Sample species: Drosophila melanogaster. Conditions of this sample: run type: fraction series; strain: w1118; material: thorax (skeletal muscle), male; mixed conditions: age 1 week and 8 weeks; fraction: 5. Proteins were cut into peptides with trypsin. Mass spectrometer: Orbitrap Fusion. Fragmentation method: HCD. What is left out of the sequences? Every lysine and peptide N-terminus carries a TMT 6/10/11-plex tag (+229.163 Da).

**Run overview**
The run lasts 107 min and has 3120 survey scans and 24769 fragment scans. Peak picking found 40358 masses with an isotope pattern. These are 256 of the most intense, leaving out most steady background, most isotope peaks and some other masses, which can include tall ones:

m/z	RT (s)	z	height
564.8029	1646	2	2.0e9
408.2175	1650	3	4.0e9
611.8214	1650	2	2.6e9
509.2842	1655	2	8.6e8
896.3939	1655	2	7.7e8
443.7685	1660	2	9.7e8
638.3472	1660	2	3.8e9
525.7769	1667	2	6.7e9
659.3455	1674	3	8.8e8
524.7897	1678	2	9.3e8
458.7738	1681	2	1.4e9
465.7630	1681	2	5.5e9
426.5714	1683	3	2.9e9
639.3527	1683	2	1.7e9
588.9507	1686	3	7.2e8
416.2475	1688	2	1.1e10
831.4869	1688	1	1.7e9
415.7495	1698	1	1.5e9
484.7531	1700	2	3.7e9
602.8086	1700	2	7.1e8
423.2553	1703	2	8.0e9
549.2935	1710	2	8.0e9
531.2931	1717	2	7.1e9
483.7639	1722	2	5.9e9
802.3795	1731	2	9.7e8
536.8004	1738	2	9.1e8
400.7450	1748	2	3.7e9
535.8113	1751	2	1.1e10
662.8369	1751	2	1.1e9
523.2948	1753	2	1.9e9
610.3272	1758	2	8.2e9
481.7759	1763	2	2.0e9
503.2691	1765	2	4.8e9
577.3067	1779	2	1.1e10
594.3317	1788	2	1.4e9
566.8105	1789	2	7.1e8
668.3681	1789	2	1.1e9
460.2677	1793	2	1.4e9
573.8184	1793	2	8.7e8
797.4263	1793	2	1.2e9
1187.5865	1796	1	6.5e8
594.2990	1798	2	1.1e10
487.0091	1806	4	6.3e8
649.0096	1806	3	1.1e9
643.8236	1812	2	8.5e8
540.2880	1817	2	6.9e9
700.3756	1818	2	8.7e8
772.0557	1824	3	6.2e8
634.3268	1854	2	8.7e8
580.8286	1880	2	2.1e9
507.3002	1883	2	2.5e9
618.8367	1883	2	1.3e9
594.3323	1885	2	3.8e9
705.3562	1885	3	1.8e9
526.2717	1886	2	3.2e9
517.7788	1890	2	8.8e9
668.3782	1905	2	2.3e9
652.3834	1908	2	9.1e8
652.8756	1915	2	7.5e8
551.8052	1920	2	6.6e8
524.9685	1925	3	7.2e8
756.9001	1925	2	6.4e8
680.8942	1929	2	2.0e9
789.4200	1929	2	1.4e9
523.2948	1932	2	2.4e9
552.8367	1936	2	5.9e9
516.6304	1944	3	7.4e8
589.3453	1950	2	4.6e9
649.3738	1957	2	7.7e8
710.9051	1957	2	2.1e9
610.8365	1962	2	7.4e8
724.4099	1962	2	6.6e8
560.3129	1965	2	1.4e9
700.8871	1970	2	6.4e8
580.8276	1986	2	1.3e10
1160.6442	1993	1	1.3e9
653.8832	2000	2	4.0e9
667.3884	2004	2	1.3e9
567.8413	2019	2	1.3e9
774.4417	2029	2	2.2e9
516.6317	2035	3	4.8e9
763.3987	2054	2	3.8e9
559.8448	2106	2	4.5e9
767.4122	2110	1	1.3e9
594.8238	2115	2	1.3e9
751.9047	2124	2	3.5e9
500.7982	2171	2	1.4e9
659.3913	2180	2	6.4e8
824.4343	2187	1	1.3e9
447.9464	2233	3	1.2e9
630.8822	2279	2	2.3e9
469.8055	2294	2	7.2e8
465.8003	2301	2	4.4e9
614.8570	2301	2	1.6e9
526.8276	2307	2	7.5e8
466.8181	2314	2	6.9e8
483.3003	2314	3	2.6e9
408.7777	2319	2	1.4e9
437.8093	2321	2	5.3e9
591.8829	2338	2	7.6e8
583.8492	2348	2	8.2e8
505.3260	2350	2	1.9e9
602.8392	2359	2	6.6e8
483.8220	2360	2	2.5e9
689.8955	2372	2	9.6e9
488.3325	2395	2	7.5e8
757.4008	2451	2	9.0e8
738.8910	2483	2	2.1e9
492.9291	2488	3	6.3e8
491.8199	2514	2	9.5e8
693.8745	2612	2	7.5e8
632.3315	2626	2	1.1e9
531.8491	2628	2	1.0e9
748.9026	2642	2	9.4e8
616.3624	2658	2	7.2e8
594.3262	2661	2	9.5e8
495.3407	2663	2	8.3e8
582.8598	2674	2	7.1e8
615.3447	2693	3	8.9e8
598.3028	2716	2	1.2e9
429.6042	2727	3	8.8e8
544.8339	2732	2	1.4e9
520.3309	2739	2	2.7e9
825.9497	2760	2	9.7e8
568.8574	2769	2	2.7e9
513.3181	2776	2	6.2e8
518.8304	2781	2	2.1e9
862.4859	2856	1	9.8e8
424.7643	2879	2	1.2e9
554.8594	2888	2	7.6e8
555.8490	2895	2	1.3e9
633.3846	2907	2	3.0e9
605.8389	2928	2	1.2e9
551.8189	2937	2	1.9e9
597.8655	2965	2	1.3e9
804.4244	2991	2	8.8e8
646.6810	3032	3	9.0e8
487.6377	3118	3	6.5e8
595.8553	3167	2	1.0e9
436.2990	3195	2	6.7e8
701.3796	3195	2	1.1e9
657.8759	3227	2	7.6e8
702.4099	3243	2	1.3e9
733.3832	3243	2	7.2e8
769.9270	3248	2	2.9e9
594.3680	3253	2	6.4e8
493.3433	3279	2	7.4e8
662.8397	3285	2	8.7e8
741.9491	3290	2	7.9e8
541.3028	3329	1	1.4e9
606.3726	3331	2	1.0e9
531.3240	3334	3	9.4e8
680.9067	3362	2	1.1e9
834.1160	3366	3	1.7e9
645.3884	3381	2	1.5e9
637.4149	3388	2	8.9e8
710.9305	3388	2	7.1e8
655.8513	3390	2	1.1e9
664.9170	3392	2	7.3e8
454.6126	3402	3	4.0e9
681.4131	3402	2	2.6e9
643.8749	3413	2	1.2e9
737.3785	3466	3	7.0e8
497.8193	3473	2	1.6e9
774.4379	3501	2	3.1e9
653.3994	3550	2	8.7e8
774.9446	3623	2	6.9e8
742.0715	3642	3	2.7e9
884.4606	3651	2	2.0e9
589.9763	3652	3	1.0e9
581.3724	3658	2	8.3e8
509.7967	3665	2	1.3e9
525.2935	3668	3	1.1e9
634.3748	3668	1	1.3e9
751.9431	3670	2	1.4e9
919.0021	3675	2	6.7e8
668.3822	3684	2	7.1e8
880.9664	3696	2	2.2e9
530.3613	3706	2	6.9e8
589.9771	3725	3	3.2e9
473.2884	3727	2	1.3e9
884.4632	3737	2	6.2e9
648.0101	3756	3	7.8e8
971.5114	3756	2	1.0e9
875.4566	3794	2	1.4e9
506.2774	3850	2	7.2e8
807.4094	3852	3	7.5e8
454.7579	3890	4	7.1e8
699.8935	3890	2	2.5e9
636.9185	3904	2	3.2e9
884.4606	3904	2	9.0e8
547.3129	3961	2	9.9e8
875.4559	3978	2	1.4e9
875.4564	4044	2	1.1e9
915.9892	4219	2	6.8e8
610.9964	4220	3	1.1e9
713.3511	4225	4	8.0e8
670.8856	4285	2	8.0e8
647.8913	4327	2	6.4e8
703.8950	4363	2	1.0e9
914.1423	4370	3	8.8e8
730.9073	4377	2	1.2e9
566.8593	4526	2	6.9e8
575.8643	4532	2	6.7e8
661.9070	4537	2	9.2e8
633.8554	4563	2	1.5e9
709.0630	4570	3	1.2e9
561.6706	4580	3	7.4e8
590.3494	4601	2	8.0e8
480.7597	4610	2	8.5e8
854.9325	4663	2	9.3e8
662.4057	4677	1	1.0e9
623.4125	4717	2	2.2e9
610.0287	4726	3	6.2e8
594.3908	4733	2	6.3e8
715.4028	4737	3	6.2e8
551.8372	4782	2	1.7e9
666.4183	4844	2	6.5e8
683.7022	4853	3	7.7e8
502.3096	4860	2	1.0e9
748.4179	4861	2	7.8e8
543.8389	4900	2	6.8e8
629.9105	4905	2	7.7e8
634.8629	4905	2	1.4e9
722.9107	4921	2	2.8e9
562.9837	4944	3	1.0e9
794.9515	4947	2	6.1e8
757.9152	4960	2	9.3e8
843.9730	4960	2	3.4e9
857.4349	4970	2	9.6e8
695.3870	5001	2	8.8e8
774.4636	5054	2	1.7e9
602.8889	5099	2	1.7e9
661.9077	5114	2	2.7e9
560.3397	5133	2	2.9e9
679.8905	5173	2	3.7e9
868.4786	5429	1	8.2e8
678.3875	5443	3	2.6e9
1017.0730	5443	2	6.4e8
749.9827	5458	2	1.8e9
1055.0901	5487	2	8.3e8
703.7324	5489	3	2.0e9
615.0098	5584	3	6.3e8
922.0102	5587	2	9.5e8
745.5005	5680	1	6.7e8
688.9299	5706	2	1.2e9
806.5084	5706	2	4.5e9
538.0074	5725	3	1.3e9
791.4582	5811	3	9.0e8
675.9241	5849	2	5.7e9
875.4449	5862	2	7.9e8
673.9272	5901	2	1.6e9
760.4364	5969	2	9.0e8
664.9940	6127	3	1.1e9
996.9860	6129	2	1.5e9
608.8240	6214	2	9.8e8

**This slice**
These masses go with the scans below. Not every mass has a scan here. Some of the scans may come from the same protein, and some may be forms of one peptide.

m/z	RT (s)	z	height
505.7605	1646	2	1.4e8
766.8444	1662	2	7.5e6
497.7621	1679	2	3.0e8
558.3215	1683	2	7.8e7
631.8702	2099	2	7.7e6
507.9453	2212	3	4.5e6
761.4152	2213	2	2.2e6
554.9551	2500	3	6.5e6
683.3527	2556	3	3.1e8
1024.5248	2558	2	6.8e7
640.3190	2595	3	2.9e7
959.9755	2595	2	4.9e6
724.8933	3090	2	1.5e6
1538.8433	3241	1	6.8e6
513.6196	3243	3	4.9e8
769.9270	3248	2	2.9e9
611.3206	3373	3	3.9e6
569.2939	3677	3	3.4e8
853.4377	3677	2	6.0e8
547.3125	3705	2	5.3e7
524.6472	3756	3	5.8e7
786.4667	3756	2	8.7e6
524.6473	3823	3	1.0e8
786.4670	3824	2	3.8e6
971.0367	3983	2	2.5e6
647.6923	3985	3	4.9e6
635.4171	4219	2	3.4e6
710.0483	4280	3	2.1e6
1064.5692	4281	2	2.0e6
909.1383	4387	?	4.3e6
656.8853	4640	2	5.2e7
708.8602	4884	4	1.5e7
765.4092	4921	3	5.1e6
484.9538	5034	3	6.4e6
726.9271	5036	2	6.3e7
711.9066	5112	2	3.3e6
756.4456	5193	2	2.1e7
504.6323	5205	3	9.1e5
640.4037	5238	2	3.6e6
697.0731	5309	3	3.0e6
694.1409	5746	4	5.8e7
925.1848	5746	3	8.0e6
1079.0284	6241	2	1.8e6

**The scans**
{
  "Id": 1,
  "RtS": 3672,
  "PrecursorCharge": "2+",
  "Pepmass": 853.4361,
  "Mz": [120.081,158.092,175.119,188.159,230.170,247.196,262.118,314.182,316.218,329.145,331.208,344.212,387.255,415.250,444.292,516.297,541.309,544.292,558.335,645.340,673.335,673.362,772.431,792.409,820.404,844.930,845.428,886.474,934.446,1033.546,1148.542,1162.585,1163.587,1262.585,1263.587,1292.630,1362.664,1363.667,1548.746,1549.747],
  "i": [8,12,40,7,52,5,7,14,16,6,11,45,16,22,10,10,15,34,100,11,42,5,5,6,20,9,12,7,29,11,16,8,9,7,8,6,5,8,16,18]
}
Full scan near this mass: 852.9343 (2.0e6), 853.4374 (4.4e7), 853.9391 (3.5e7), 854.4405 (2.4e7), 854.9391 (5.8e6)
First choice: NAEEFNVDNIGVR, 99%
Peak annotations: immonium F = 120.081; y(1)-NH3 = 158.092; y(1) = 175.119; cleaved tag = 230.170; int. FN = 262.118; y(3)-NH3 = 314.182; a(1) = 316.218; int. NVD = 329.145; y(3) = 331.208; b(1) = 344.212; a(2) = 387.255; b(2) = 415.250; y(4) = 444.292; a(3) = 516.297; y(5)-NH3 = 541.309; b(3) = 544.292; y(5) = 558.335; a(4) = 645.340; b(4) = 673.335; y(6) = 673.362; y(7) = 772.431; a(5) = 792.409; b(5) = 820.404; parent-NH3^2+ = 844.930; parent-NH3^2+ isotope = 845.428; y(8) = 886.474; b(6) = 934.446; y(9) = 1033.546; b(8) = 1148.542; y(10) = 1162.585; y(10) isotope = 1163.587; b(9) = 1262.585; b(9) isotope = 1263.587; y(12) = 1362.664; y(12) isotope = 1363.667

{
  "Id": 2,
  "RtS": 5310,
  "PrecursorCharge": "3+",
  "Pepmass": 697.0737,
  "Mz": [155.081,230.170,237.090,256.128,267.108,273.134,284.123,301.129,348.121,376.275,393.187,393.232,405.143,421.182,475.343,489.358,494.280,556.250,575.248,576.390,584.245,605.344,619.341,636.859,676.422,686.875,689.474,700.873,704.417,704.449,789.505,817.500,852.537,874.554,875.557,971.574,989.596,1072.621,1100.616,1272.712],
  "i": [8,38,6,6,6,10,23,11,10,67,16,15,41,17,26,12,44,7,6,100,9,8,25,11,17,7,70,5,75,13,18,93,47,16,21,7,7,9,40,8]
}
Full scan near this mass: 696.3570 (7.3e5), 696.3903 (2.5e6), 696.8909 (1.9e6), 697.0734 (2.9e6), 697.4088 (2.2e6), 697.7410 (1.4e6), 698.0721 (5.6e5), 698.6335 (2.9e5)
First choice: YTPLLPGEHYITVK, 99%
Peak annotations: int. PG = 155.081; cleaved tag = 230.170; int. EH = 267.108; int. HY-CO = 273.134; int. PGE = 284.123; int. HY = 301.129; y(1) = 376.275; b(1) = 393.232; int. PGEH = 421.182; y(2) = 475.343; b(2) = 494.280; y(3) = 576.390; int. PGEHY = 584.245; b(9)^2+ = 619.341; y(9)^2+ = 636.859; a(4) = 676.422; y(4) = 689.474; b(10)^2+ = 700.873; b(4) = 704.417; a(5) = 789.505; b(5) = 817.500; y(5) = 852.537; b(7) = 971.574; y(6) = 989.596; a(8) = 1072.621; b(8) = 1100.616; y(9) = 1272.712

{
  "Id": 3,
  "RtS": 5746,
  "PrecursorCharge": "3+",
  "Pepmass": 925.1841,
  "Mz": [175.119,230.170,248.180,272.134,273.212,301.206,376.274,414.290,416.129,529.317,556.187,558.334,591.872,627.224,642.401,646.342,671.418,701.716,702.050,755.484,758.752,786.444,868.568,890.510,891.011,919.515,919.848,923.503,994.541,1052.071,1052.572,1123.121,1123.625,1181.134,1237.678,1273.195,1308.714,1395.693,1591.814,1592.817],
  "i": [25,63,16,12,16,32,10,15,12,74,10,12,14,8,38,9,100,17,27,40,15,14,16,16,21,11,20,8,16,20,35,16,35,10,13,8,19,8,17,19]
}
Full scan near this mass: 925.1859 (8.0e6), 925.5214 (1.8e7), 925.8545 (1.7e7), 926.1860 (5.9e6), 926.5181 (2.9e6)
First choice: ALDLILTGRPVGSQEAHDIGLVNR, 99%
Peak annotations: y(1) = 175.119; cleaved tag = 230.170; y(2)-NH3 = 272.134; a(1) = 273.212; b(1) = 301.206; b(2) = 414.290; b(3) = 529.317; y(5) = 558.334; b(9)^2+ = 591.872; b(4) = 642.401; y(6) = 671.418; b(5) = 755.484; y(7) = 786.444; b(6) = 868.568; b(15)^2+ = 890.510; b(15)^2+ isotope = 891.011; parent-NH3^3+ = 919.515; parent-NH3^3+ isotope = 919.848; y(8) = 923.503; y(9) = 994.541; b(18)^2+ = 1052.071; b(18)^2+ isotope = 1052.572; y(21)^2+ = 1123.121; y(21)^2+ isotope = 1123.625; y(13) = 1395.693; y(15) = 1591.814; y(15) isotope = 1592.817

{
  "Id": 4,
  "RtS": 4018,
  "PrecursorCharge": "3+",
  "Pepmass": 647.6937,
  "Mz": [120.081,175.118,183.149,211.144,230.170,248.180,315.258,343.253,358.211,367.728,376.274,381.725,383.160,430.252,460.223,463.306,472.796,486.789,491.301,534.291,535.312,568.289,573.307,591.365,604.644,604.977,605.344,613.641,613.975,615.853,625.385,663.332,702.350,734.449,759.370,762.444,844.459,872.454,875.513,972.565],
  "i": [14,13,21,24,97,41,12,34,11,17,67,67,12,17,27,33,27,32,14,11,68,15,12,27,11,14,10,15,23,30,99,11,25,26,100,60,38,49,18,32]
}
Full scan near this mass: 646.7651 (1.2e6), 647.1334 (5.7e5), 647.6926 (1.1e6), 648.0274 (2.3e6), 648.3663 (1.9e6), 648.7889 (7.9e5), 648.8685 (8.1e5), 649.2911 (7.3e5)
First choice: DDIEGLPPGGGLQSK, 99%
Peak annotations: cleaved tag = 230.170; y(1) = 376.274; b(2) = 460.223; y(2) = 463.306; y(8)^2+ = 486.789; y(9)^2+ = 535.312; b(3) = 573.307; y(3) = 591.365; b(4) = 702.350; b(5) = 759.370; a(6) = 844.459; b(6) = 872.454; y(7) = 875.513; y(8) = 972.565

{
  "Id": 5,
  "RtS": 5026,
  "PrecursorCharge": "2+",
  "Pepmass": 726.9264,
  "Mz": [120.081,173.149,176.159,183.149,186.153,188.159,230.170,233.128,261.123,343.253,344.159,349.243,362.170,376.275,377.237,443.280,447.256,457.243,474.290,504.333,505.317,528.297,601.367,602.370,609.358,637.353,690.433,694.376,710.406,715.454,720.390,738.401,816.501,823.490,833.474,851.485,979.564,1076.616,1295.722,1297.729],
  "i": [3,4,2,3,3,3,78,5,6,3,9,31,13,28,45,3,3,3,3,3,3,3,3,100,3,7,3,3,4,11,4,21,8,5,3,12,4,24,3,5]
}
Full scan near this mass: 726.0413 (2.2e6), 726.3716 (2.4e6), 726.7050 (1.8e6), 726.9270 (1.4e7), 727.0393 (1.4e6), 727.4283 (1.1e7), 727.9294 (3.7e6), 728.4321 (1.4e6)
First choice: FPYTIPEK, 99%
Peak annotations: immonium F = 120.081; cleaved tag = 230.170; int. PY-CO = 233.128; int. PY = 261.123; int. PYT-H2O = 344.159; a(1) = 349.243; int. PYT = 362.170; y(1) = 376.275; b(1) = 377.237; b(2) = 474.290; y(2) = 505.317; y(3) = 602.370; a(3) = 609.358; b(3) = 637.353; a(4) = 710.406; y(4) = 715.454; b(4)-H2O = 720.390; b(4) = 738.401; y(5) = 816.501; a(5) = 823.490; b(5)-H2O = 833.474; b(5) = 851.485; y(6) = 979.564; y(7) = 1076.616

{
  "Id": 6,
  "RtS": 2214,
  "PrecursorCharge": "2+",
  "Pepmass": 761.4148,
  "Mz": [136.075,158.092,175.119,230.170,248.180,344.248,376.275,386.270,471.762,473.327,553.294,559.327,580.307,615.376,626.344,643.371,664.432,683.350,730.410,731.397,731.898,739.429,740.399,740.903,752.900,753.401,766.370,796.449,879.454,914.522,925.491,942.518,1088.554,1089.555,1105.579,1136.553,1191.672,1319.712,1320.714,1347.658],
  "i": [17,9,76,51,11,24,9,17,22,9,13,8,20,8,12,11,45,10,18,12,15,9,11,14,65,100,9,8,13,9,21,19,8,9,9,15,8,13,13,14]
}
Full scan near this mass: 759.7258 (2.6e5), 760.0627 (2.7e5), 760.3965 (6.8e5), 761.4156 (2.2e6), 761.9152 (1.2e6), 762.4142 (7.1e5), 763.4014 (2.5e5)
First choice: RQEIGEYLER, 99%
Peak annotations: immonium Y = 136.075; y(1)-NH3 = 158.092; y(1) = 175.119; cleaved tag = 230.170; b(1) = 386.270; b(6)^2+ = 471.762; b(7)^2+ = 553.294; y(4) = 580.307; a(3) = 615.376; b(3)-NH3 = 626.344; b(3) = 643.371; b(4)-NH3 = 739.429; parent-NH3^2+ = 752.900; parent-NH3^2+ isotope = 753.401; y(6) = 766.370; b(5)-NH3 = 796.449; y(7) = 879.454; a(6) = 914.522; b(6)-NH3 = 925.491; b(6) = 942.518; b(7)-NH3 = 1088.554; b(7)-NH3 isotope = 1089.555; b(7) = 1105.579; y(9) = 1136.553

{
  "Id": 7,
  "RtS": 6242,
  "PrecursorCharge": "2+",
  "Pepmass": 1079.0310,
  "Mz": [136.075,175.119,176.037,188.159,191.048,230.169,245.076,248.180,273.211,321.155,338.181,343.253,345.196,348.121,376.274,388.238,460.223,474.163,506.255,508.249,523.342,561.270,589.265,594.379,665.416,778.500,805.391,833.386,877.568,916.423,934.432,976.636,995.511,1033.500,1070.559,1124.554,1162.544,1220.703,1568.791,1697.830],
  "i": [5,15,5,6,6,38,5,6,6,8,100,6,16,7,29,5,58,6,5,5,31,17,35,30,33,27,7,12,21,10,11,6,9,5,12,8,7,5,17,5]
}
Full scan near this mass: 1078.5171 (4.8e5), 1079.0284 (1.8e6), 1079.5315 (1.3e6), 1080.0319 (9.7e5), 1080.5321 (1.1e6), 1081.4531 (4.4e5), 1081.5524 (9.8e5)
First choice: DDEPFTVESSLAALDYR, 99%
Peak annotations: immonium Y = 136.075; y(1) = 175.119; cleaved tag = 230.169; int. DE = 245.076; y(2)-NH3 = 321.155; y(2) = 338.181; b(1) = 345.196; b(2) = 460.223; a(3) = 561.270; b(3) = 589.265; a(5) = 805.391; b(5) = 833.386; b(6)-H2O = 916.423; b(6) = 934.432; y(9) = 995.511; b(7) = 1033.500; y(10) = 1124.554; b(8) = 1162.544; y(14) = 1568.791; y(15) = 1697.830

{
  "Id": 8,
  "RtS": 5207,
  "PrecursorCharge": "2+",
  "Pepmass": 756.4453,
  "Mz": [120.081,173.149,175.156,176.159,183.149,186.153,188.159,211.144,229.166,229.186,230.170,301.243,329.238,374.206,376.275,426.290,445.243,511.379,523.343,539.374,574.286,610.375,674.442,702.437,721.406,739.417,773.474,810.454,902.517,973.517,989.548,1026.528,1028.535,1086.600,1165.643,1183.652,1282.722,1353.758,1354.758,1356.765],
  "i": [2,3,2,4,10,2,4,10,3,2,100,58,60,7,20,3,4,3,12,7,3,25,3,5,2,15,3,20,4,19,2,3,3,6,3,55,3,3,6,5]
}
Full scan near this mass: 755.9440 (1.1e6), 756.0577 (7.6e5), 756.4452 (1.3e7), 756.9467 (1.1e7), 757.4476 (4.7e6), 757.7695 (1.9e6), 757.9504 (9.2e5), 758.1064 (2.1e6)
First choice: VPLYAESFK, 99%
Peak annotations: immonium F = 120.081; int. PL-CO = 183.149; int. PL = 211.144; cleaved tag = 230.170; a(1) = 301.243; b(1) = 329.238; int. PLY = 374.206; y(1) = 376.275; b(2) = 426.290; int. PLYA = 445.243; a(3) = 511.379; y(2) = 523.343; b(3) = 539.374; int. PLYAE = 574.286; y(3) = 610.375; a(4) = 674.442; b(4) = 702.437; y(4)-H2O = 721.406; y(4) = 739.417; b(5) = 773.474; y(5) = 810.454; b(6) = 902.517; y(6) = 973.517; b(7) = 989.548; y(7) = 1086.600; y(8)-H2O = 1165.643; y(8) = 1183.652

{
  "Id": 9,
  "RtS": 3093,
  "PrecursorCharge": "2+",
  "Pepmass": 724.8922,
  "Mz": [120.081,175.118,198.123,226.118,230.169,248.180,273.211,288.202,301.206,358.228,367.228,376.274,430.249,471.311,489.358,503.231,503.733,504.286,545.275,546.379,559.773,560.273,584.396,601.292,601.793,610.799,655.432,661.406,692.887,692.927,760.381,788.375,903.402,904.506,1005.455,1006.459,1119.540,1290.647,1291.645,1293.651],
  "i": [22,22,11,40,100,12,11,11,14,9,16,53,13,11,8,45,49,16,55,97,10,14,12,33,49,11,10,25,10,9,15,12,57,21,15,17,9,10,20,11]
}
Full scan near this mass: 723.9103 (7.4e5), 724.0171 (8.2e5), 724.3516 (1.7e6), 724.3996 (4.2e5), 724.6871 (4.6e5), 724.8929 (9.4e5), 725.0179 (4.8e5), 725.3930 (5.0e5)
First choice: AEDGWDGIK, 99%
Peak annotations: cleaved tag = 230.169; a(1) = 273.211; b(1) = 301.206; y(1) = 376.274; b(2) = 430.249; y(2) = 489.358; b(3) = 545.275; y(3) = 546.379; y(4) = 661.406; a(5) = 760.381; b(5) = 788.375; b(6) = 903.402; y(6) = 904.506

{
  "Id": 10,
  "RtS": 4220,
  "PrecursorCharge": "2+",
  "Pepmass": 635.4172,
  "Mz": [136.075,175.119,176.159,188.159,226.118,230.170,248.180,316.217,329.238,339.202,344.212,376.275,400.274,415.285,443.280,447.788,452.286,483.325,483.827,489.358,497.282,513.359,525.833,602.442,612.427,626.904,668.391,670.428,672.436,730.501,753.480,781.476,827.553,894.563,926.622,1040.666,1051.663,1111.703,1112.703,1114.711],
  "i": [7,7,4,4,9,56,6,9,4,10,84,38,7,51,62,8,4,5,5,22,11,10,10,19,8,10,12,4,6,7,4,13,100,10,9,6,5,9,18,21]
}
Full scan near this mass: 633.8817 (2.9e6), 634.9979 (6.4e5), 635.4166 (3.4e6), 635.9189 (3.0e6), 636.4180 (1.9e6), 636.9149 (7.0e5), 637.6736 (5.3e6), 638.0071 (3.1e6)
First choice: NVPQLLK, 99%
Peak annotations: int. PQ = 226.118; cleaved tag = 230.170; a(1) = 316.217; int. PQL = 339.202; b(1) = 344.212; y(1) = 376.275; a(2) = 415.285; b(2) = 443.280; int. PQLL = 452.286; y(2) = 489.358; y(3) = 602.442; parent-NH3^2+ = 626.904; b(4) = 668.391; y(4) = 730.501; a(5) = 753.480; b(5) = 781.476; y(5) = 827.553; b(6) = 894.563; y(6) = 926.622

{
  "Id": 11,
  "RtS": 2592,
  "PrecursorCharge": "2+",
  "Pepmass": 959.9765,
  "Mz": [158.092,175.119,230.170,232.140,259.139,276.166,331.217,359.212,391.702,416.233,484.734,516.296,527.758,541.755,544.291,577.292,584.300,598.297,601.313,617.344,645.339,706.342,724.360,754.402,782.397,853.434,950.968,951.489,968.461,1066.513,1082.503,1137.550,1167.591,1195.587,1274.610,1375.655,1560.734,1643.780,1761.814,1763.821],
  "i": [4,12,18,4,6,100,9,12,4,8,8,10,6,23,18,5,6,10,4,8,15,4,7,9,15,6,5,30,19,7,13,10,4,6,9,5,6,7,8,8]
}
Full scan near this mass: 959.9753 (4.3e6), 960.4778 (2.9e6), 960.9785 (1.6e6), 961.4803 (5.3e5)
First choice: EGQTHADNIFSVDTR, 99%
Peak annotations: y(1)-NH3 = 158.092; y(1) = 175.119; cleaved tag = 230.170; y(2)-NH3 = 259.139; y(2) = 276.166; a(1) = 331.217; b(1) = 359.212; b(2) = 416.233; b(7)^2+ = 484.734; a(3) = 516.296; b(8)^2+ = 541.755; b(3) = 544.291; y(5) = 577.292; b(9)^2+ = 598.297; a(4) = 617.344; b(4) = 645.339; y(6) = 724.360; a(5) = 754.402; b(5) = 782.397; b(6) = 853.434; parent-H2O^2+ = 950.968; y(8) = 951.489; b(7) = 968.461; y(9) = 1066.513; b(8) = 1082.503; y(10) = 1137.550; a(9) = 1167.591; b(9) = 1195.587; y(11) = 1274.610; y(12) = 1375.655; y(14) = 1560.734; b(13) = 1643.780

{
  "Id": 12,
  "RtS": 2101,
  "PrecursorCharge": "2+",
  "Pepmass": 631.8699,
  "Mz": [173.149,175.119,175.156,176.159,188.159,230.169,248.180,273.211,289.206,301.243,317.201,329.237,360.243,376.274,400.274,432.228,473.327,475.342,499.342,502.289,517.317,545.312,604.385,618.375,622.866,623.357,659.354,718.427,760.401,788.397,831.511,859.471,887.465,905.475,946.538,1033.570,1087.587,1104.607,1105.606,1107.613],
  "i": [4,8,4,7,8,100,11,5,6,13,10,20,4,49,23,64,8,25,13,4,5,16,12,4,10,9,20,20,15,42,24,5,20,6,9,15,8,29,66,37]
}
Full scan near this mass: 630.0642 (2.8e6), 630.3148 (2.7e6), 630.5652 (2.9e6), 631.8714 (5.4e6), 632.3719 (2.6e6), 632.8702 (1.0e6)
First choice: SDINEVK, 99%
Peak annotations: cleaved tag = 230.169; a(1) = 289.206; b(1) = 317.201; y(1) = 376.274; b(2) = 432.228; y(2) = 475.342; a(3) = 517.317; b(3) = 545.312; y(3) = 604.385; parent-H2O^2+ = 622.866; parent-NH3^2+ = 623.357; b(4) = 659.354; y(4) = 718.427; a(5) = 760.401; b(5) = 788.397; y(5) = 831.511; a(6) = 859.471; b(6) = 887.465; y(6) = 946.538

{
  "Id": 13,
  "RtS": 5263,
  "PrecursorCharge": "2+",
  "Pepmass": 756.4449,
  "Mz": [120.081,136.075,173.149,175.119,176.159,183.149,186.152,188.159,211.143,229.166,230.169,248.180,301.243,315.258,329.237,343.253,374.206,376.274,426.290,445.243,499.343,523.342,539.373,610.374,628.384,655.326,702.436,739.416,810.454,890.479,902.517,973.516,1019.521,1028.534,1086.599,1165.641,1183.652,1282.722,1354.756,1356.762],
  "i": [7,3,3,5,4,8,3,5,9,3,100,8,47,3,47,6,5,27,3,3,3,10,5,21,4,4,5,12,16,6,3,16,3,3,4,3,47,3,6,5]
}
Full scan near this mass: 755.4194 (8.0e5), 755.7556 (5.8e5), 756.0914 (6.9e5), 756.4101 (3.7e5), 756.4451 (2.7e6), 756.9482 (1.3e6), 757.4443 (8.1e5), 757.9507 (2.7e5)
The same precursor as scan 8. Recurring here: scan 8's y(1), y(2), y(3), y(4), y(5), y(6), y(7) and y(8).
First choice: VPLYAESFK, 99%
Peak annotations: immonium F = 120.081; immonium Y = 136.075; int. PL-CO = 183.149; int. PL = 211.143; cleaved tag = 230.169; a(1) = 301.243; b(1) = 329.237; int. PLY = 374.206; y(1) = 376.274; b(2) = 426.290; int. PLYA = 445.243; y(2) = 523.342; b(3) = 539.373; y(3) = 610.374; b(4) = 702.436; y(4) = 739.416; y(5) = 810.454; b(6) = 902.517; y(6) = 973.516; y(7) = 1086.599; y(8)-H2O = 1165.641; y(8) = 1183.652

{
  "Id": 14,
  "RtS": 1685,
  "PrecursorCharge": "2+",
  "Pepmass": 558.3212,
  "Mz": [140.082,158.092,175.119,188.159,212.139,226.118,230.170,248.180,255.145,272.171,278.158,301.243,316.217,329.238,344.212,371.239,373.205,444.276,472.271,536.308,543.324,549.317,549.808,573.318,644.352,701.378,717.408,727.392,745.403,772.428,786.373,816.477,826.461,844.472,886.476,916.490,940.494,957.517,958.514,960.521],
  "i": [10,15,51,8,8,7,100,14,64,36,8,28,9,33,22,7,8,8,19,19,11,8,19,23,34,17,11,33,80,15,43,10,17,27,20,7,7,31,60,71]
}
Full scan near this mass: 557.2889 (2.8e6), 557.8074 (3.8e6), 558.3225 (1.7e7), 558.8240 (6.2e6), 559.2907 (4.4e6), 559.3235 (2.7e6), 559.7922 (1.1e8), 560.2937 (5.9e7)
First choice: NQTATVPR, 98%
Peak annotations: y(1)-NH3 = 158.092; y(1) = 175.119; cleaved tag = 230.170; y(2)-NH3 = 255.145; y(2) = 272.171; a(1) = 316.217; b(1) = 344.212; y(3) = 371.239; int. TATV = 373.205; a(2) = 444.276; b(2) = 472.271; y(5) = 543.324; parent-H2O^2+ = 549.317; parent-NH3^2+ = 549.808; b(3) = 573.318; b(4) = 644.352; a(5) = 717.408; b(5)-H2O = 727.392; b(5) = 745.403; y(7) = 772.428; a(6) = 816.477; b(6)-H2O = 826.461; b(6) = 844.472

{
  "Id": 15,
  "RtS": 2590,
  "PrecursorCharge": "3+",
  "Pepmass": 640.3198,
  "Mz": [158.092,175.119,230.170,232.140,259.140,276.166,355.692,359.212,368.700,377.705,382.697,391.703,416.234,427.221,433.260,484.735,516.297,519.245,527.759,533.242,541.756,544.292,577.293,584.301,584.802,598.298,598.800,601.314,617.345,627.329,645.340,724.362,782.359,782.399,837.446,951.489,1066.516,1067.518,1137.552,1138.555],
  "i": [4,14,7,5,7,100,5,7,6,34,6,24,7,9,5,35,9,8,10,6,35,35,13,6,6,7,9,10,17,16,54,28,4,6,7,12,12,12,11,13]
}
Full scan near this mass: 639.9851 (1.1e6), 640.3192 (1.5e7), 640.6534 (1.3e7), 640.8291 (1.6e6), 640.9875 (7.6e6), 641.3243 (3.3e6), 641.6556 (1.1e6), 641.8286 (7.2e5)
Same neutral mass as scan 11, in a different charge state and at about the same time. The peaks in common include scan 11's b(9)^2+, y(1), y(2), y(5), y(6), y(8), y(9) and y(10).
First choice: EGQTHADNIFSVDTR, 99%
Peak annotations: y(1)-NH3 = 158.092; y(1) = 175.119; cleaved tag = 230.170; y(2)-NH3 = 259.140; y(2) = 276.166; b(1) = 359.212; b(5)-H2O^2+ = 382.697; b(5)^2+ = 391.703; b(2) = 416.234; b(6)^2+ = 427.221; b(7)^2+ = 484.735; a(3) = 516.297; b(8)-NH3^2+ = 533.242; b(8)^2+ = 541.756; b(3) = 544.292; y(5) = 577.293; b(9)^2+ = 598.298; b(9)^2+ isotope = 598.800; a(4) = 617.345; b(4)-H2O = 627.329; b(4) = 645.340; y(6) = 724.362; b(5) = 782.399; y(7) = 837.446; y(8) = 951.489; y(9) = 1066.516; y(9) isotope = 1067.518; y(10) = 1137.552; y(10) isotope = 1138.555

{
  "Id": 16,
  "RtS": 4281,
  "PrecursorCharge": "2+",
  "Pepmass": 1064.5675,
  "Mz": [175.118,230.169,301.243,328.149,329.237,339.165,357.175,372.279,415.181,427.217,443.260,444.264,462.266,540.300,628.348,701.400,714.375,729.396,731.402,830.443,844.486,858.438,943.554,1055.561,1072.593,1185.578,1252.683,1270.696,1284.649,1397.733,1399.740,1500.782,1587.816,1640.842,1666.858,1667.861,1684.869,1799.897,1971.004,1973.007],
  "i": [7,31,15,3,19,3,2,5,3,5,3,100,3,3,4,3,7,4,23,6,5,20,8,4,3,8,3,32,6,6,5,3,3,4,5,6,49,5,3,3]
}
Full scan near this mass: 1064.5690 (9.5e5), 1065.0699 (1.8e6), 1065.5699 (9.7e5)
First choice: VDPSTEPTEVIPATSISR, 99%
Peak annotations: y(1) = 175.118; cleaved tag = 230.169; a(1) = 301.243; int. TEP = 328.149; b(1) = 329.237; int. PATS = 357.175; int. PSTE = 415.181; int. PTEV = 427.217; b(2) = 444.264; y(4) = 462.266; int. PTEVI = 540.300; b(4) = 628.348; a(5) = 701.400; y(7)-NH3 = 714.375; b(5) = 729.396; y(7) = 731.402; a(6) = 830.443; y(8) = 844.486; b(6) = 858.438; y(9) = 943.554; parent-H2O^2+ = 1055.561; y(10) = 1072.593; b(9) = 1185.578; y(12)-H2O = 1252.683; y(12) = 1270.696; b(10) = 1284.649; b(11) = 1397.733; y(13) = 1399.740; y(14) = 1500.782; y(15) = 1587.816; b(14) = 1666.858; b(14) isotope = 1667.861; y(16) = 1684.869; y(17) = 1799.897

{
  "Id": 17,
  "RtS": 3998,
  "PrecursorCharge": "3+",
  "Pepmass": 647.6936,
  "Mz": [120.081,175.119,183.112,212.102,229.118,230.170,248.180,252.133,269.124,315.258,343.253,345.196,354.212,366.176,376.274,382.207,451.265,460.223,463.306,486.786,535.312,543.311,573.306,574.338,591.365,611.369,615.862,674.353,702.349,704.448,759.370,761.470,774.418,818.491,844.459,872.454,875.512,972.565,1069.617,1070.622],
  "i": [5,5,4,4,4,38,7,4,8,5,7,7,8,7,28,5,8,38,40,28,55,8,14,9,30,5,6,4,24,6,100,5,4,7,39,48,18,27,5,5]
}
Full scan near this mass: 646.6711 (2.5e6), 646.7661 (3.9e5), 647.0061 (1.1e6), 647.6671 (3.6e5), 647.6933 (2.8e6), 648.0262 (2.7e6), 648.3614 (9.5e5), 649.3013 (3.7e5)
Same precursor as scan 4 and at about the same time. Shared peaks include that scan's b(6), y(1), y(2), y(3), y(7), y(8), y(8)^2+ and y(9)^2+.
First choice: DDIEGLPPGGGLQSK, 99%
Peak annotations: int. PGG = 212.102; int. DI = 229.118; cleaved tag = 230.170; int. PPG = 252.133; int. PGGG = 269.124; b(1) = 345.196; int. PPGGG = 366.176; y(1) = 376.274; int. PGGGL = 382.207; b(2) = 460.223; y(2) = 463.306; y(8)^2+ = 486.786; y(9)^2+ = 535.312; b(3) = 573.306; y(3)-NH3 = 574.338; y(3) = 591.365; a(4) = 674.353; b(4) = 702.349; y(4) = 704.448; b(5) = 759.370; y(5) = 761.470; y(6) = 818.491; a(6) = 844.459; b(6) = 872.454; y(7) = 875.512; y(8) = 972.565; y(9) = 1069.617; y(9) isotope = 1070.622

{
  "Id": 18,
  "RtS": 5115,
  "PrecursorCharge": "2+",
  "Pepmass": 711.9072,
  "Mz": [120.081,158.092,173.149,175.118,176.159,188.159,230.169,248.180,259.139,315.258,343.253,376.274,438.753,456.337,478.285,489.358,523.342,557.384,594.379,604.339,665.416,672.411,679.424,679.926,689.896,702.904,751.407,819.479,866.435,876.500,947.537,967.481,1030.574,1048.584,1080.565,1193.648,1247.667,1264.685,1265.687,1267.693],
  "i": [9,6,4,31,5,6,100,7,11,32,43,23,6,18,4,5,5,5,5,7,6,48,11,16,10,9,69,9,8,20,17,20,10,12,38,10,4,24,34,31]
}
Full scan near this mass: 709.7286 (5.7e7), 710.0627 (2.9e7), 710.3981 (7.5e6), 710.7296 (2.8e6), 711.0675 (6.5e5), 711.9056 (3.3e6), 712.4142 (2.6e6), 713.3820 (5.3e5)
First choice: ILTDFGATVTR, 99%
Peak annotations: immonium F = 120.081; y(1)-NH3 = 158.092; y(1) = 175.118; cleaved tag = 230.169; y(2)-NH3 = 259.139; a(1) = 315.258; b(1) = 343.253; b(2) = 456.337; b(3) = 557.384; y(6) = 604.339; b(4) = 672.411; parent-H2O^2+ = 702.904; y(7) = 751.407; b(5) = 819.479; y(8) = 866.435; b(6) = 876.500; b(7) = 947.537; y(9) = 967.481; b(8)-H2O = 1030.574; b(8) = 1048.584; y(10) = 1080.565

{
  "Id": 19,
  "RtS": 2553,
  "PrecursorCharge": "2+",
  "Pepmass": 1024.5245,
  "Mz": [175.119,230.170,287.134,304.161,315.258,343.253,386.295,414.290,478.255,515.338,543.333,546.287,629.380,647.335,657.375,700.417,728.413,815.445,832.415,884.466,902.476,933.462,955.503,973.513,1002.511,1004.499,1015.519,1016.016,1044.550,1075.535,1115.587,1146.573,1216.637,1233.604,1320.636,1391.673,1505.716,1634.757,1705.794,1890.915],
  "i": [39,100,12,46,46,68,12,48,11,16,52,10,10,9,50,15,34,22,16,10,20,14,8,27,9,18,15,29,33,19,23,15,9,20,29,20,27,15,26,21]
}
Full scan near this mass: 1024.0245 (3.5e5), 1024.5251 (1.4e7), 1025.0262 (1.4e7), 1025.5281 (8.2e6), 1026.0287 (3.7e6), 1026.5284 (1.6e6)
First choice: LAENASSAAATGQTLEER, 99%
Peak annotations: y(1) = 175.119; cleaved tag = 230.170; y(2)-NH3 = 287.134; y(2) = 304.161; a(1) = 315.258; b(1) = 343.253; a(2) = 386.295; b(2) = 414.290; a(3) = 515.338; b(3) = 543.333; y(4) = 546.287; a(4) = 629.380; y(5) = 647.335; b(4) = 657.375; a(5) = 700.417; b(5) = 728.413; b(6) = 815.445; y(7) = 832.415; b(7)-H2O = 884.466; b(7) = 902.476; y(8) = 933.462; b(8)-H2O = 955.503; b(8) = 973.513; y(9) = 1004.499; parent-H2O^2+ = 1015.519; parent-NH3^2+ = 1016.016; b(9) = 1044.550; y(10) = 1075.535; b(10) = 1115.587; y(11) = 1146.573; b(11) = 1216.637; y(12) = 1233.604; y(13) = 1320.636; y(14) = 1391.673; y(15) = 1505.716; y(16) = 1634.757; y(17) = 1705.794

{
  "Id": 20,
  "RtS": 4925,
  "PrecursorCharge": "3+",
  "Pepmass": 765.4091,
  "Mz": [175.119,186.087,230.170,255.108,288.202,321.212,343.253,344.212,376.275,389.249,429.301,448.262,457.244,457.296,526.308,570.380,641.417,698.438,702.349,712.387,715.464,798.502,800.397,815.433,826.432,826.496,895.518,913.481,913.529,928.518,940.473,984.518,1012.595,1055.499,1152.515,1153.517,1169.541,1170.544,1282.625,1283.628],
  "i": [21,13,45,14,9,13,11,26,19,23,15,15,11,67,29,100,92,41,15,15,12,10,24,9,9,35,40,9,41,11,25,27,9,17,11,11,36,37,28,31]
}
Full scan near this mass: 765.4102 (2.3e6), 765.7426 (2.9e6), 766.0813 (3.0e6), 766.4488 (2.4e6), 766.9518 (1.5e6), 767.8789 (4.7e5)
First choice: NLLAGQSVLNDNNWHTIR, 99%
Peak annotations: y(1) = 175.119; int. GQ = 186.087; cleaved tag = 230.170; y(2) = 288.202; b(1) = 344.212; y(3) = 389.249; a(2) = 429.301; b(2) = 457.296; y(4) = 526.308; b(3) = 570.380; b(4) = 641.417; b(5) = 698.438; y(5) = 712.387; a(6) = 798.502; y(6) = 826.432; b(6) = 826.496; b(7)-H2O = 895.518; b(7) = 913.529; y(7) = 940.473; b(8) = 1012.595; y(8) = 1055.499; y(9)-NH3 = 1152.515; y(9)-NH3 isotope = 1153.517; y(9) = 1169.541; y(9) isotope = 1170.544; y(10) = 1282.625; y(10) isotope = 1283.628

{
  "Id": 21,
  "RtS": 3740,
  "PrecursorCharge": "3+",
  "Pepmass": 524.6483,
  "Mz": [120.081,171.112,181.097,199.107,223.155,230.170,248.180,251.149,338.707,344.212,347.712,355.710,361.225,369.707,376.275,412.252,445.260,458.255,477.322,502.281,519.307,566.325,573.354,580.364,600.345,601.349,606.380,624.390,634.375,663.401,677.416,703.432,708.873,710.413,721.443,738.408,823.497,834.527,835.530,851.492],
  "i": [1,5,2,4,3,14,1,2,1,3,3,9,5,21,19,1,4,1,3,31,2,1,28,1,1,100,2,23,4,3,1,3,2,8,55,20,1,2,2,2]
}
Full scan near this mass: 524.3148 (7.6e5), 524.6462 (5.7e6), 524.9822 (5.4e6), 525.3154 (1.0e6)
First choice: NTGVHLPTFK, 99%
Peak annotations: immonium F = 120.081; int. PT-CO = 171.112; int. PT-H2O = 181.097; int. PT = 199.107; int. HL-CO = 223.155; cleaved tag = 230.170; int. HL = 251.149; b(1) = 344.212; y(4)^2+ = 361.225; b(5)^2+ = 369.707; y(1) = 376.275; b(2) = 445.260; b(3) = 502.281; a(4) = 573.354; b(4) = 601.349; y(3)-H2O = 606.380; y(3) = 624.390; y(4)-H2O = 703.432; a(5) = 710.413; y(4) = 721.443; b(5) = 738.408; a(6) = 823.497; y(5) = 834.527; y(5) isotope = 835.530; b(6) = 851.492

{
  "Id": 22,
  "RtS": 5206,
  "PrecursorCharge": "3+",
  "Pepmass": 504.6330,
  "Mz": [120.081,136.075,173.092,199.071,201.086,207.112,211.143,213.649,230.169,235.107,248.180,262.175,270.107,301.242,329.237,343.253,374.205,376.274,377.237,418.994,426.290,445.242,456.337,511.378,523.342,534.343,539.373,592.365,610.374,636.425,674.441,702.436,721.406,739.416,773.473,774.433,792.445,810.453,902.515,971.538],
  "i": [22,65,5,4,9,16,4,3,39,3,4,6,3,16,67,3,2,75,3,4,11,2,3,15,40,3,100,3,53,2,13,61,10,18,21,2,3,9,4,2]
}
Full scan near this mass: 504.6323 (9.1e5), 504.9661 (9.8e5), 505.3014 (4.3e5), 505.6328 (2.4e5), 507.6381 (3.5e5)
Same neutral mass as scan 8, at another charge and at about the same time. Shared peaks include that scan's b(4), b(5), b(6), y(1), y(2), y(3), y(4) and y(5).
First choice: VPLYAESFK, 99%
Peak annotations: immonium F = 120.081; immonium Y = 136.075; int. AE-CO = 173.092; int. AE = 201.086; int. YA-CO = 207.112; int. PL = 211.143; cleaved tag = 230.169; int. YA = 235.107; y(2)^2+ = 262.175; a(1) = 301.242; b(1) = 329.237; int. PLY = 374.205; y(1) = 376.274; b(2) = 426.290; int. PLYA = 445.242; a(3) = 511.378; y(2) = 523.342; b(3) = 539.373; y(3)-H2O = 592.365; y(3) = 610.374; a(4) = 674.441; b(4) = 702.436; y(4)-H2O = 721.406; y(4) = 739.416; b(5) = 773.473; y(5)-H2O = 792.445; y(5) = 810.453; b(6) = 902.515; b(7)-H2O = 971.538

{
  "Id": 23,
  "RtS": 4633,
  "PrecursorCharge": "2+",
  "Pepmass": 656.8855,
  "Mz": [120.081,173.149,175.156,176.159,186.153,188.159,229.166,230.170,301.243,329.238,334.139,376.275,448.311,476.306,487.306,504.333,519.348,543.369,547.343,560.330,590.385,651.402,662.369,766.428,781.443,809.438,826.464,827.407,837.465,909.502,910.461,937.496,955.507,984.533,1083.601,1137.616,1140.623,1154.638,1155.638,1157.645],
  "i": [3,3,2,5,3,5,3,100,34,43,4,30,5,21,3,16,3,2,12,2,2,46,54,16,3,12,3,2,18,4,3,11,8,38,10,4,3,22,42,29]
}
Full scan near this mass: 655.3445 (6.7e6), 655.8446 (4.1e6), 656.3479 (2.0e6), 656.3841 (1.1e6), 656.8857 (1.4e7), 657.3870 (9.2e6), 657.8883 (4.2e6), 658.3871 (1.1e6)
First choice: VFADFQK, 99%
Peak annotations: immonium F = 120.081; cleaved tag = 230.170; a(1) = 301.243; b(1) = 329.238; int. FAD = 334.139; y(1) = 376.275; a(2) = 448.311; b(2) = 476.306; y(2)-NH3 = 487.306; y(2) = 504.333; a(3) = 519.348; b(3) = 547.343; y(3) = 651.402; b(4) = 662.369; y(4) = 766.428; a(5) = 781.443; b(5) = 809.438; y(5) = 837.465; a(6) = 909.502; b(6) = 937.496; y(6) = 984.533

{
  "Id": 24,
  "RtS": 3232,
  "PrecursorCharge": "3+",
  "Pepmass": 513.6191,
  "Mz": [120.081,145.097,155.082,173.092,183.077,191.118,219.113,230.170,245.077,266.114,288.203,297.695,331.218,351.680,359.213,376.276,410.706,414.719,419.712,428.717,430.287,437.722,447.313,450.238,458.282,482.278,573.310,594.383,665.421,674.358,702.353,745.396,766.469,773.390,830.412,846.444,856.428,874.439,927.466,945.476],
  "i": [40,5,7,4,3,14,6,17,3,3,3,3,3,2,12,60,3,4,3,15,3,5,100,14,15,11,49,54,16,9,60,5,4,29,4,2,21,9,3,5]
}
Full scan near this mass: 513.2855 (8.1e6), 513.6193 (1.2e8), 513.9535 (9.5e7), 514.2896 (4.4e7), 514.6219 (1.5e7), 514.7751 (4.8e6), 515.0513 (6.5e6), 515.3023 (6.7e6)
First choice: EVDEATAFAK, 99%
Peak annotations: immonium F = 120.081; int. AT-CO = 145.097; int. AT-H2O = 155.082; int. AT = 173.092; int. AF-CO = 191.118; int. AF = 219.113; cleaved tag = 230.170; int. DE = 245.077; y(3)^2+ = 297.695; a(1) = 331.218; b(1) = 359.213; y(1) = 376.276; a(2) = 430.287; y(2) = 447.313; b(2) = 458.282; b(3) = 573.310; y(3) = 594.383; y(4) = 665.421; a(4) = 674.358; b(4) = 702.353; a(5) = 745.396; y(5) = 766.469; b(5) = 773.390; a(6) = 846.444; b(6)-H2O = 856.428; b(6) = 874.439; b(7)-H2O = 927.466; b(7) = 945.476

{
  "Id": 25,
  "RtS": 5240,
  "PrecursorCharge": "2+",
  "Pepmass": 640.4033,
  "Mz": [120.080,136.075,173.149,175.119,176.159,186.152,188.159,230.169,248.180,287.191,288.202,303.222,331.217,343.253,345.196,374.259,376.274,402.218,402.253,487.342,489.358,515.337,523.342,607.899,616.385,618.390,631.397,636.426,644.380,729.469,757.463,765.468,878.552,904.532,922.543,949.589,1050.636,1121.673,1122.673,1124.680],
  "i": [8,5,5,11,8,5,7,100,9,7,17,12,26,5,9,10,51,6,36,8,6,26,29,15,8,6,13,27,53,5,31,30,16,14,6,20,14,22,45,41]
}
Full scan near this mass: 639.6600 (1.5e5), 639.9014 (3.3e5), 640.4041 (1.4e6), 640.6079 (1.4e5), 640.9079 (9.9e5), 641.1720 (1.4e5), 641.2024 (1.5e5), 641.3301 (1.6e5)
First choice: TAIELFK, 99%
Peak annotations: immonium F = 120.080; cleaved tag = 230.169; a(1) = 303.222; b(1) = 331.217; a(2) = 374.259; y(1) = 376.274; b(2) = 402.253; a(3) = 487.342; b(3) = 515.337; y(2) = 523.342; a(4) = 616.385; parent-H2O^2+ = 631.397; y(3) = 636.426; b(4) = 644.380; a(5) = 729.469; b(5) = 757.463; y(4) = 765.468; y(5) = 878.552; b(6) = 904.532; y(6) = 949.589

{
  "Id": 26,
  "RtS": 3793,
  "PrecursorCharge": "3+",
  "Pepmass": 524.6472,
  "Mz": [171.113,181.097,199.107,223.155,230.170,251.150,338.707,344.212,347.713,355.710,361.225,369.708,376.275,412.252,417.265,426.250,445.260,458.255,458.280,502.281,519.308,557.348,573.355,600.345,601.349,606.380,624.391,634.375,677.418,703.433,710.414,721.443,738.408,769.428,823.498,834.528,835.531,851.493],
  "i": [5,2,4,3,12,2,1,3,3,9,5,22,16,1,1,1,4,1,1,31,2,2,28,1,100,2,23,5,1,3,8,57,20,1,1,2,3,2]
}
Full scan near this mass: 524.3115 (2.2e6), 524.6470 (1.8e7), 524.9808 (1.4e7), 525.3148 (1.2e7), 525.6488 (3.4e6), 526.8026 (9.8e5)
The same precursor as scan 21. The peaks in common include that scan's b(5), b(5)^2+, b(6), y(1), y(3), y(4), y(4)^2+ and y(5).
First choice: NTGVHLPTFK, 99%
Peak annotations: int. PT-CO = 171.113; int. PT-H2O = 181.097; int. PT = 199.107; int. HL-CO = 223.155; cleaved tag = 230.170; int. HL = 251.150; b(1) = 344.212; y(4)^2+ = 361.225; b(5)^2+ = 369.708; y(1) = 376.275; a(2) = 417.265; b(6)^2+ = 426.250; b(2) = 445.260; b(3) = 502.281; a(4) = 573.355; b(4) = 601.349; y(3)-H2O = 606.380; y(3) = 624.391; y(4)-H2O = 703.433; a(5) = 710.414; y(4) = 721.443; b(5) = 738.408; a(6) = 823.498; y(5) = 834.528; y(5) isotope = 835.531; b(6) = 851.493

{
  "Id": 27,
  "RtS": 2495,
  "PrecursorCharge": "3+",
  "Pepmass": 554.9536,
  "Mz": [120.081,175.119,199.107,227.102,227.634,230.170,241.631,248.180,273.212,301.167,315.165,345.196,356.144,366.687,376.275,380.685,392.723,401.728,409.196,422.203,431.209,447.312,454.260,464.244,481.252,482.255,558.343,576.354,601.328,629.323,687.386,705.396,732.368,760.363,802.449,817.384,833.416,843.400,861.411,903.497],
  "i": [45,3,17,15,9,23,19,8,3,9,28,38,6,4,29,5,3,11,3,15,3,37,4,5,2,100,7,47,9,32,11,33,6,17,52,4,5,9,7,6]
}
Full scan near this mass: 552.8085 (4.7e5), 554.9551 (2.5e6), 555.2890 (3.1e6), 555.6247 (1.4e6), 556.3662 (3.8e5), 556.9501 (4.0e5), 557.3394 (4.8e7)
First choice: DHFMTPEEAK, 99%
Peak annotations: immonium F = 120.081; int. TP = 199.107; int. PE = 227.102; cleaved tag = 230.170; b(2)^2+ = 241.631; b(3)^2+ = 315.165; b(1) = 345.196; int. PEE = 356.144; y(1) = 376.275; b(4)^2+ = 380.685; y(5)-H2O^2+ = 392.723; y(5)^2+ = 401.728; b(5)-H2O^2+ = 422.203; b(5)^2+ = 431.209; y(2) = 447.312; a(2) = 454.260; b(2)-H2O = 464.244; b(2) = 482.255; y(3)-H2O = 558.343; y(3) = 576.354; a(3) = 601.328; b(3) = 629.323; y(4)-H2O = 687.386; y(4) = 705.396; a(4) = 732.368; b(4) = 760.363; y(5) = 802.449; a(5) = 833.416; b(5)-H2O = 843.400; b(5) = 861.411; y(6) = 903.497

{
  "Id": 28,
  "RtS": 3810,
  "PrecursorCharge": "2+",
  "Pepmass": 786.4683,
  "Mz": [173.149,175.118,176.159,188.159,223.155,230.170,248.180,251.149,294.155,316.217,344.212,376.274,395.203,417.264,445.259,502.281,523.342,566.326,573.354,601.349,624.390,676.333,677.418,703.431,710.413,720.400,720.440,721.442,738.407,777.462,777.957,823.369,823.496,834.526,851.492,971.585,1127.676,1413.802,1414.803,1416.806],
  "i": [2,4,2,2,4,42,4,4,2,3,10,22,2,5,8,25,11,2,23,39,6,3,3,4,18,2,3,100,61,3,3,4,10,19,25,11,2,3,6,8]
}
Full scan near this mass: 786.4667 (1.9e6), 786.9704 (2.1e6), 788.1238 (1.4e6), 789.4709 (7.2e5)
The same neutral mass as scan 21, in a different charge state. The peaks in common include that scan's b(3), b(4), b(5), b(6), y(1), y(3), y(4) and y(5).
First choice: NTGVHLPTFK, 99%
Peak annotations: int. HL-CO = 223.155; cleaved tag = 230.170; int. HL = 251.149; int. GVH = 294.155; a(1) = 316.217; b(1) = 344.212; y(1) = 376.274; int. TGVH = 395.203; a(2) = 417.264; b(2) = 445.259; b(3) = 502.281; y(2) = 523.342; a(4) = 573.354; b(4) = 601.349; y(3) = 624.390; y(4)-H2O = 703.431; a(5) = 710.413; b(5)-H2O = 720.400; y(4) = 721.442; b(5) = 738.407; parent-H2O^2+ = 777.462; parent-NH3^2+ = 777.957; a(6) = 823.496; y(5) = 834.526; b(6) = 851.492; y(6) = 971.585; y(8) = 1127.676

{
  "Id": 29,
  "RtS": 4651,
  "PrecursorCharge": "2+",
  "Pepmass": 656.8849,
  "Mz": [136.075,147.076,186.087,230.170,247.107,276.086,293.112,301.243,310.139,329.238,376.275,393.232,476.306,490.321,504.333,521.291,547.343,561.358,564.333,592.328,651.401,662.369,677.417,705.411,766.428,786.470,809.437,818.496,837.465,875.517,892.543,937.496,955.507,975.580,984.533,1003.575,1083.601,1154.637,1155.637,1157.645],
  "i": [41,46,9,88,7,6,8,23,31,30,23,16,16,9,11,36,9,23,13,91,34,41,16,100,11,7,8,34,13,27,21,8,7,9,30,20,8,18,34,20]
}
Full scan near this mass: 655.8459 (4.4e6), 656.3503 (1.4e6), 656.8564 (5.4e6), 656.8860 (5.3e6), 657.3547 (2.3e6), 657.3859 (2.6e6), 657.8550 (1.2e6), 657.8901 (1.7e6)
The same precursor as scan 23 and at about the same time. The peaks in common include scan 23's b(5), b(6), y(1), y(2), y(3), y(4), y(5) and y(6).
First choice: VFADFQK, 99%
Peak annotations: cleaved tag = 230.170; a(1) = 301.243; b(1) = 329.238; y(1) = 376.275; b(2) = 476.306; y(2) = 504.333; b(3) = 547.343; y(3) = 651.401; b(4) = 662.369; y(4) = 766.428; b(5) = 809.437; y(5) = 837.465; b(6) = 937.496; y(6) = 984.533

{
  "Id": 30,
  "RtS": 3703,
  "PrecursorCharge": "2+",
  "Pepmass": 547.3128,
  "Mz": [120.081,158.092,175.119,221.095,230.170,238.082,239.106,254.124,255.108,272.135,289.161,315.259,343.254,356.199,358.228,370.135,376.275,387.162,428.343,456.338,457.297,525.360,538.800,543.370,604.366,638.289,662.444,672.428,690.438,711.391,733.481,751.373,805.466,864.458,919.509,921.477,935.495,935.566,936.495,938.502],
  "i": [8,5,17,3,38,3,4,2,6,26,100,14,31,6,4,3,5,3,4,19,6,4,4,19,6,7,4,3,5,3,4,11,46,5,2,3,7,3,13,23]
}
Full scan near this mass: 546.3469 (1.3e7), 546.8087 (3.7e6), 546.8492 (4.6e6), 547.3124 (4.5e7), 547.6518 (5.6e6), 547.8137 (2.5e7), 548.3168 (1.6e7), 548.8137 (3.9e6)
First choice: LISFDNR, 99%
Peak annotations: immonium F = 120.081; y(1)-NH3 = 158.092; y(1) = 175.119; cleaved tag = 230.170; y(2)-NH3 = 272.135; y(2) = 289.161; a(1) = 315.259; b(1) = 343.254; y(3)-NH3 = 387.162; a(2) = 428.343; b(2) = 456.338; b(3)-H2O = 525.360; parent-NH3^2+ = 538.800; b(3) = 543.370; y(5) = 638.289; a(4) = 662.444; b(4)-H2O = 672.428; b(4) = 690.438; y(6) = 751.373; b(5) = 805.466; b(6) = 919.509

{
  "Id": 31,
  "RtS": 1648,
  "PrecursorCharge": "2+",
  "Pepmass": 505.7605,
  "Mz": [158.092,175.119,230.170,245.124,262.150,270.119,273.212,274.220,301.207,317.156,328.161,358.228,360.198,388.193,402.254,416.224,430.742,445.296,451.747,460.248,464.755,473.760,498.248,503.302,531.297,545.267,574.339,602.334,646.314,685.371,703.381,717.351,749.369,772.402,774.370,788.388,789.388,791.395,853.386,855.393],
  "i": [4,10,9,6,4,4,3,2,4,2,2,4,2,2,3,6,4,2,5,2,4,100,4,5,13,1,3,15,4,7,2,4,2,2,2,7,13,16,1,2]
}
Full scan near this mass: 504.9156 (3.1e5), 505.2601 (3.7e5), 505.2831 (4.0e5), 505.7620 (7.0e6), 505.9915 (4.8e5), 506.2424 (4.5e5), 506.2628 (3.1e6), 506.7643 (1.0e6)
First choice: ATEAM[Oxidation]SR, 99%
Peak annotations: y(1)-NH3 = 158.092; y(1) = 175.119; cleaved tag = 230.170; y(2)-NH3 = 245.124; y(2) = 262.150; a(1) = 273.212; b(1) = 301.207; b(2) = 402.254; y(4)-CH4SO = 416.224; parent-CH4SO^2+ = 473.760; a(3) = 503.302; b(3) = 531.297; y(5)-CH4SO = 545.267; a(4) = 574.339; b(4) = 602.334; y(6)-CH4SO = 646.314; b(5)-CH4SO = 685.371; b(5) = 749.369; b(6)-CH4SO = 772.402

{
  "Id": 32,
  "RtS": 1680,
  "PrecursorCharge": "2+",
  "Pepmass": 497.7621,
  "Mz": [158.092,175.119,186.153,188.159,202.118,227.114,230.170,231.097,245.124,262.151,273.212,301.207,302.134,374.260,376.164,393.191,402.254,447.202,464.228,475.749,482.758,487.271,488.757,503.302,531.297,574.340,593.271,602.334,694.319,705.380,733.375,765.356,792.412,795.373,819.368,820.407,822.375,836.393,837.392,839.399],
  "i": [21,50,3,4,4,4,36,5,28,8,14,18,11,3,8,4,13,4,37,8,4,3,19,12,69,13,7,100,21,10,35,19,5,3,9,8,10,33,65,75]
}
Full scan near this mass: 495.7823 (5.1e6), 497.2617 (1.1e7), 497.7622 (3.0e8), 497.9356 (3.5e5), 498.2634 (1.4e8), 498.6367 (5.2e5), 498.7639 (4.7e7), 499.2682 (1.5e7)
Relative to scan 31, this peptide measures about 16.00 Da lighter. The peaks in common include scan 31's b(1), b(2), b(3), b(4), y(1) and y(2). Shifted by that mass: scan 31's b(5) to 733.375.
First choice: ATEAMSR, 99%
Peak annotations: y(1)-NH3 = 158.092; y(1) = 175.119; cleaved tag = 230.170; int. TE = 231.097; y(2)-NH3 = 245.124; y(2) = 262.151; a(1) = 273.212; b(1) = 301.207; int. TEA = 302.134; a(2) = 374.260; y(3)-NH3 = 376.164; y(3) = 393.191; b(2) = 402.254; y(4)-NH3 = 447.202; y(4) = 464.228; parent-H2O^2+ = 488.757; a(3) = 503.302; b(3) = 531.297; a(4) = 574.340; y(5) = 593.271; b(4) = 602.334; y(6) = 694.319; a(5) = 705.380; b(5) = 733.375; a(6) = 792.412; b(6) = 820.407

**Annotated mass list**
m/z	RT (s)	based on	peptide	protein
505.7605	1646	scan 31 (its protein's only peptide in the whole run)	ATEAM[Oxidation]SR	Junctophilin (Q966S5) (rests on one peptide)
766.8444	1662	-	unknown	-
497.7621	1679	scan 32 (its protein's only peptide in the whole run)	ATEAMSR	Junctophilin (Q966S5) (rests on one peptide)
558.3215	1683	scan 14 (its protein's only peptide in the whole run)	NQTATVPR	FI17861p1 (Q9VX84) (rests on one peptide)
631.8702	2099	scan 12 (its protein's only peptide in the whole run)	SDINEVK	LD47264p (Q9W448) (rests on one peptide)
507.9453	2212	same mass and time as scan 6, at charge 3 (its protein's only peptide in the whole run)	RQEIGEYLER	RH02303p (Q9VHK9) (rests on one peptide)
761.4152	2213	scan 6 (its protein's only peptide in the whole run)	RQEIGEYLER	RH02303p (Q9VHK9) (rests on one peptide)
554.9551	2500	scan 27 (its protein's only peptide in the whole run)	DHFMTPEEAK	ATP-dependent Clp protease proteolytic subunit (A0AN48) (rests on one peptide)
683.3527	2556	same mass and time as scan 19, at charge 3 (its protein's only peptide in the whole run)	LAENASSAAATGQTLEER	Grx3 (rests on one peptide)
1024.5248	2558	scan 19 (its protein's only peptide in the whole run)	LAENASSAAATGQTLEER	Grx3 (rests on one peptide)
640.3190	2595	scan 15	EGQTHADNIFSVDTR	cher
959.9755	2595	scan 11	EGQTHADNIFSVDTR	cher
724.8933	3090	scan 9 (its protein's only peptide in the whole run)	AEDGWDGIK	Rab39 (rests on one peptide)
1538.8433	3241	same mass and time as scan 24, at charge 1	EVDEATAFAK	Pdha1
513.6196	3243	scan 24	EVDEATAFAK	Pdha1
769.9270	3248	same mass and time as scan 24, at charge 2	EVDEATAFAK	Pdha1
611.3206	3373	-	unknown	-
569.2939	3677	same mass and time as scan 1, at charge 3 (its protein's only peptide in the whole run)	NAEEFNVDNIGVR	Fas1 (rests on one peptide)
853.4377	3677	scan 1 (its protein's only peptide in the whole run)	NAEEFNVDNIGVR	Fas1 (rests on one peptide)
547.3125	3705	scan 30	LISFDNR	bsf
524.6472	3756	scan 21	NTGVHLPTFK	cher
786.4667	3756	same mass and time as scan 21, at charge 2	NTGVHLPTFK	cher
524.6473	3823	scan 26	NTGVHLPTFK	cher
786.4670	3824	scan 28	NTGVHLPTFK	cher
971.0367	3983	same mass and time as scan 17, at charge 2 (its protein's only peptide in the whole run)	DDIEGLPPGGGLQSK	alph (rests on one peptide)
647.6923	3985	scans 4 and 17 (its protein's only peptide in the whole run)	DDIEGLPPGGGLQSK	alph (rests on one peptide)
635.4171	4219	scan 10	NVPQLLK	IP06484p (C8VV15)
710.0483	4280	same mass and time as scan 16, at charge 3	VDPSTEPTEVIPATSISR	IP06484p (C8VV15)
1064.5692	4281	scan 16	VDPSTEPTEVIPATSISR	IP06484p (C8VV15)
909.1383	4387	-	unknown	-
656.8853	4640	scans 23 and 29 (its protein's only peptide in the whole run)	VFADFQK	Glyctk (rests on one peptide)
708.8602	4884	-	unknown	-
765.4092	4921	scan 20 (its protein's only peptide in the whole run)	NLLAGQSVLNDNNWHTIR	Nrx-1 (rests on one peptide)
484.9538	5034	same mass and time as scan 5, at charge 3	FPYTIPEK	bsf
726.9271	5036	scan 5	FPYTIPEK	bsf
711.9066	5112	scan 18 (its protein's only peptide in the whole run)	ILTDFGATVTR	Amacr (rests on one peptide)
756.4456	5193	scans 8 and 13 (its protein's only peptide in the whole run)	VPLYAESFK	pyd3 (rests on one peptide)
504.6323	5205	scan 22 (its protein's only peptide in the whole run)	VPLYAESFK	pyd3 (rests on one peptide)
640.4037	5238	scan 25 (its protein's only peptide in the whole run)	TAIELFK	RhoGAP93B (rests on one peptide)
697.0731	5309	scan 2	YTPLLPGEHYITVK	cher
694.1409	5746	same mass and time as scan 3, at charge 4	ALDLILTGRPVGSQEAHDIGLVNR	Srlp
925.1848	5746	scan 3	ALDLILTGRPVGSQEAHDIGLVNR	Srlp
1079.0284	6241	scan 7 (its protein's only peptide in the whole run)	DDEPFTVESSLAALDYR	pit (rests on one peptide)

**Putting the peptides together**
- Scans 2, 11, 15, 21, 26 and 28: 3 peptides of Filamin-A (cher, Q9VEN1). These scans cover residues 1623-1637, 2051-2064 and 2109-2118 of its 2210 residues.
- Scans 5 and 30: 2 peptides of Leucine-rich PPR motif-containing protein, mitochondrial (bsf, Q9VJ86). These scans cover residues 1170-1176 and 1369-1376 of its 1412 residues.
- Scans 10 and 16: 2 peptides of IP06484p (CG42329-RA, C8VV15). These scans cover residues 252-258 and 683-700 of its 706 residues.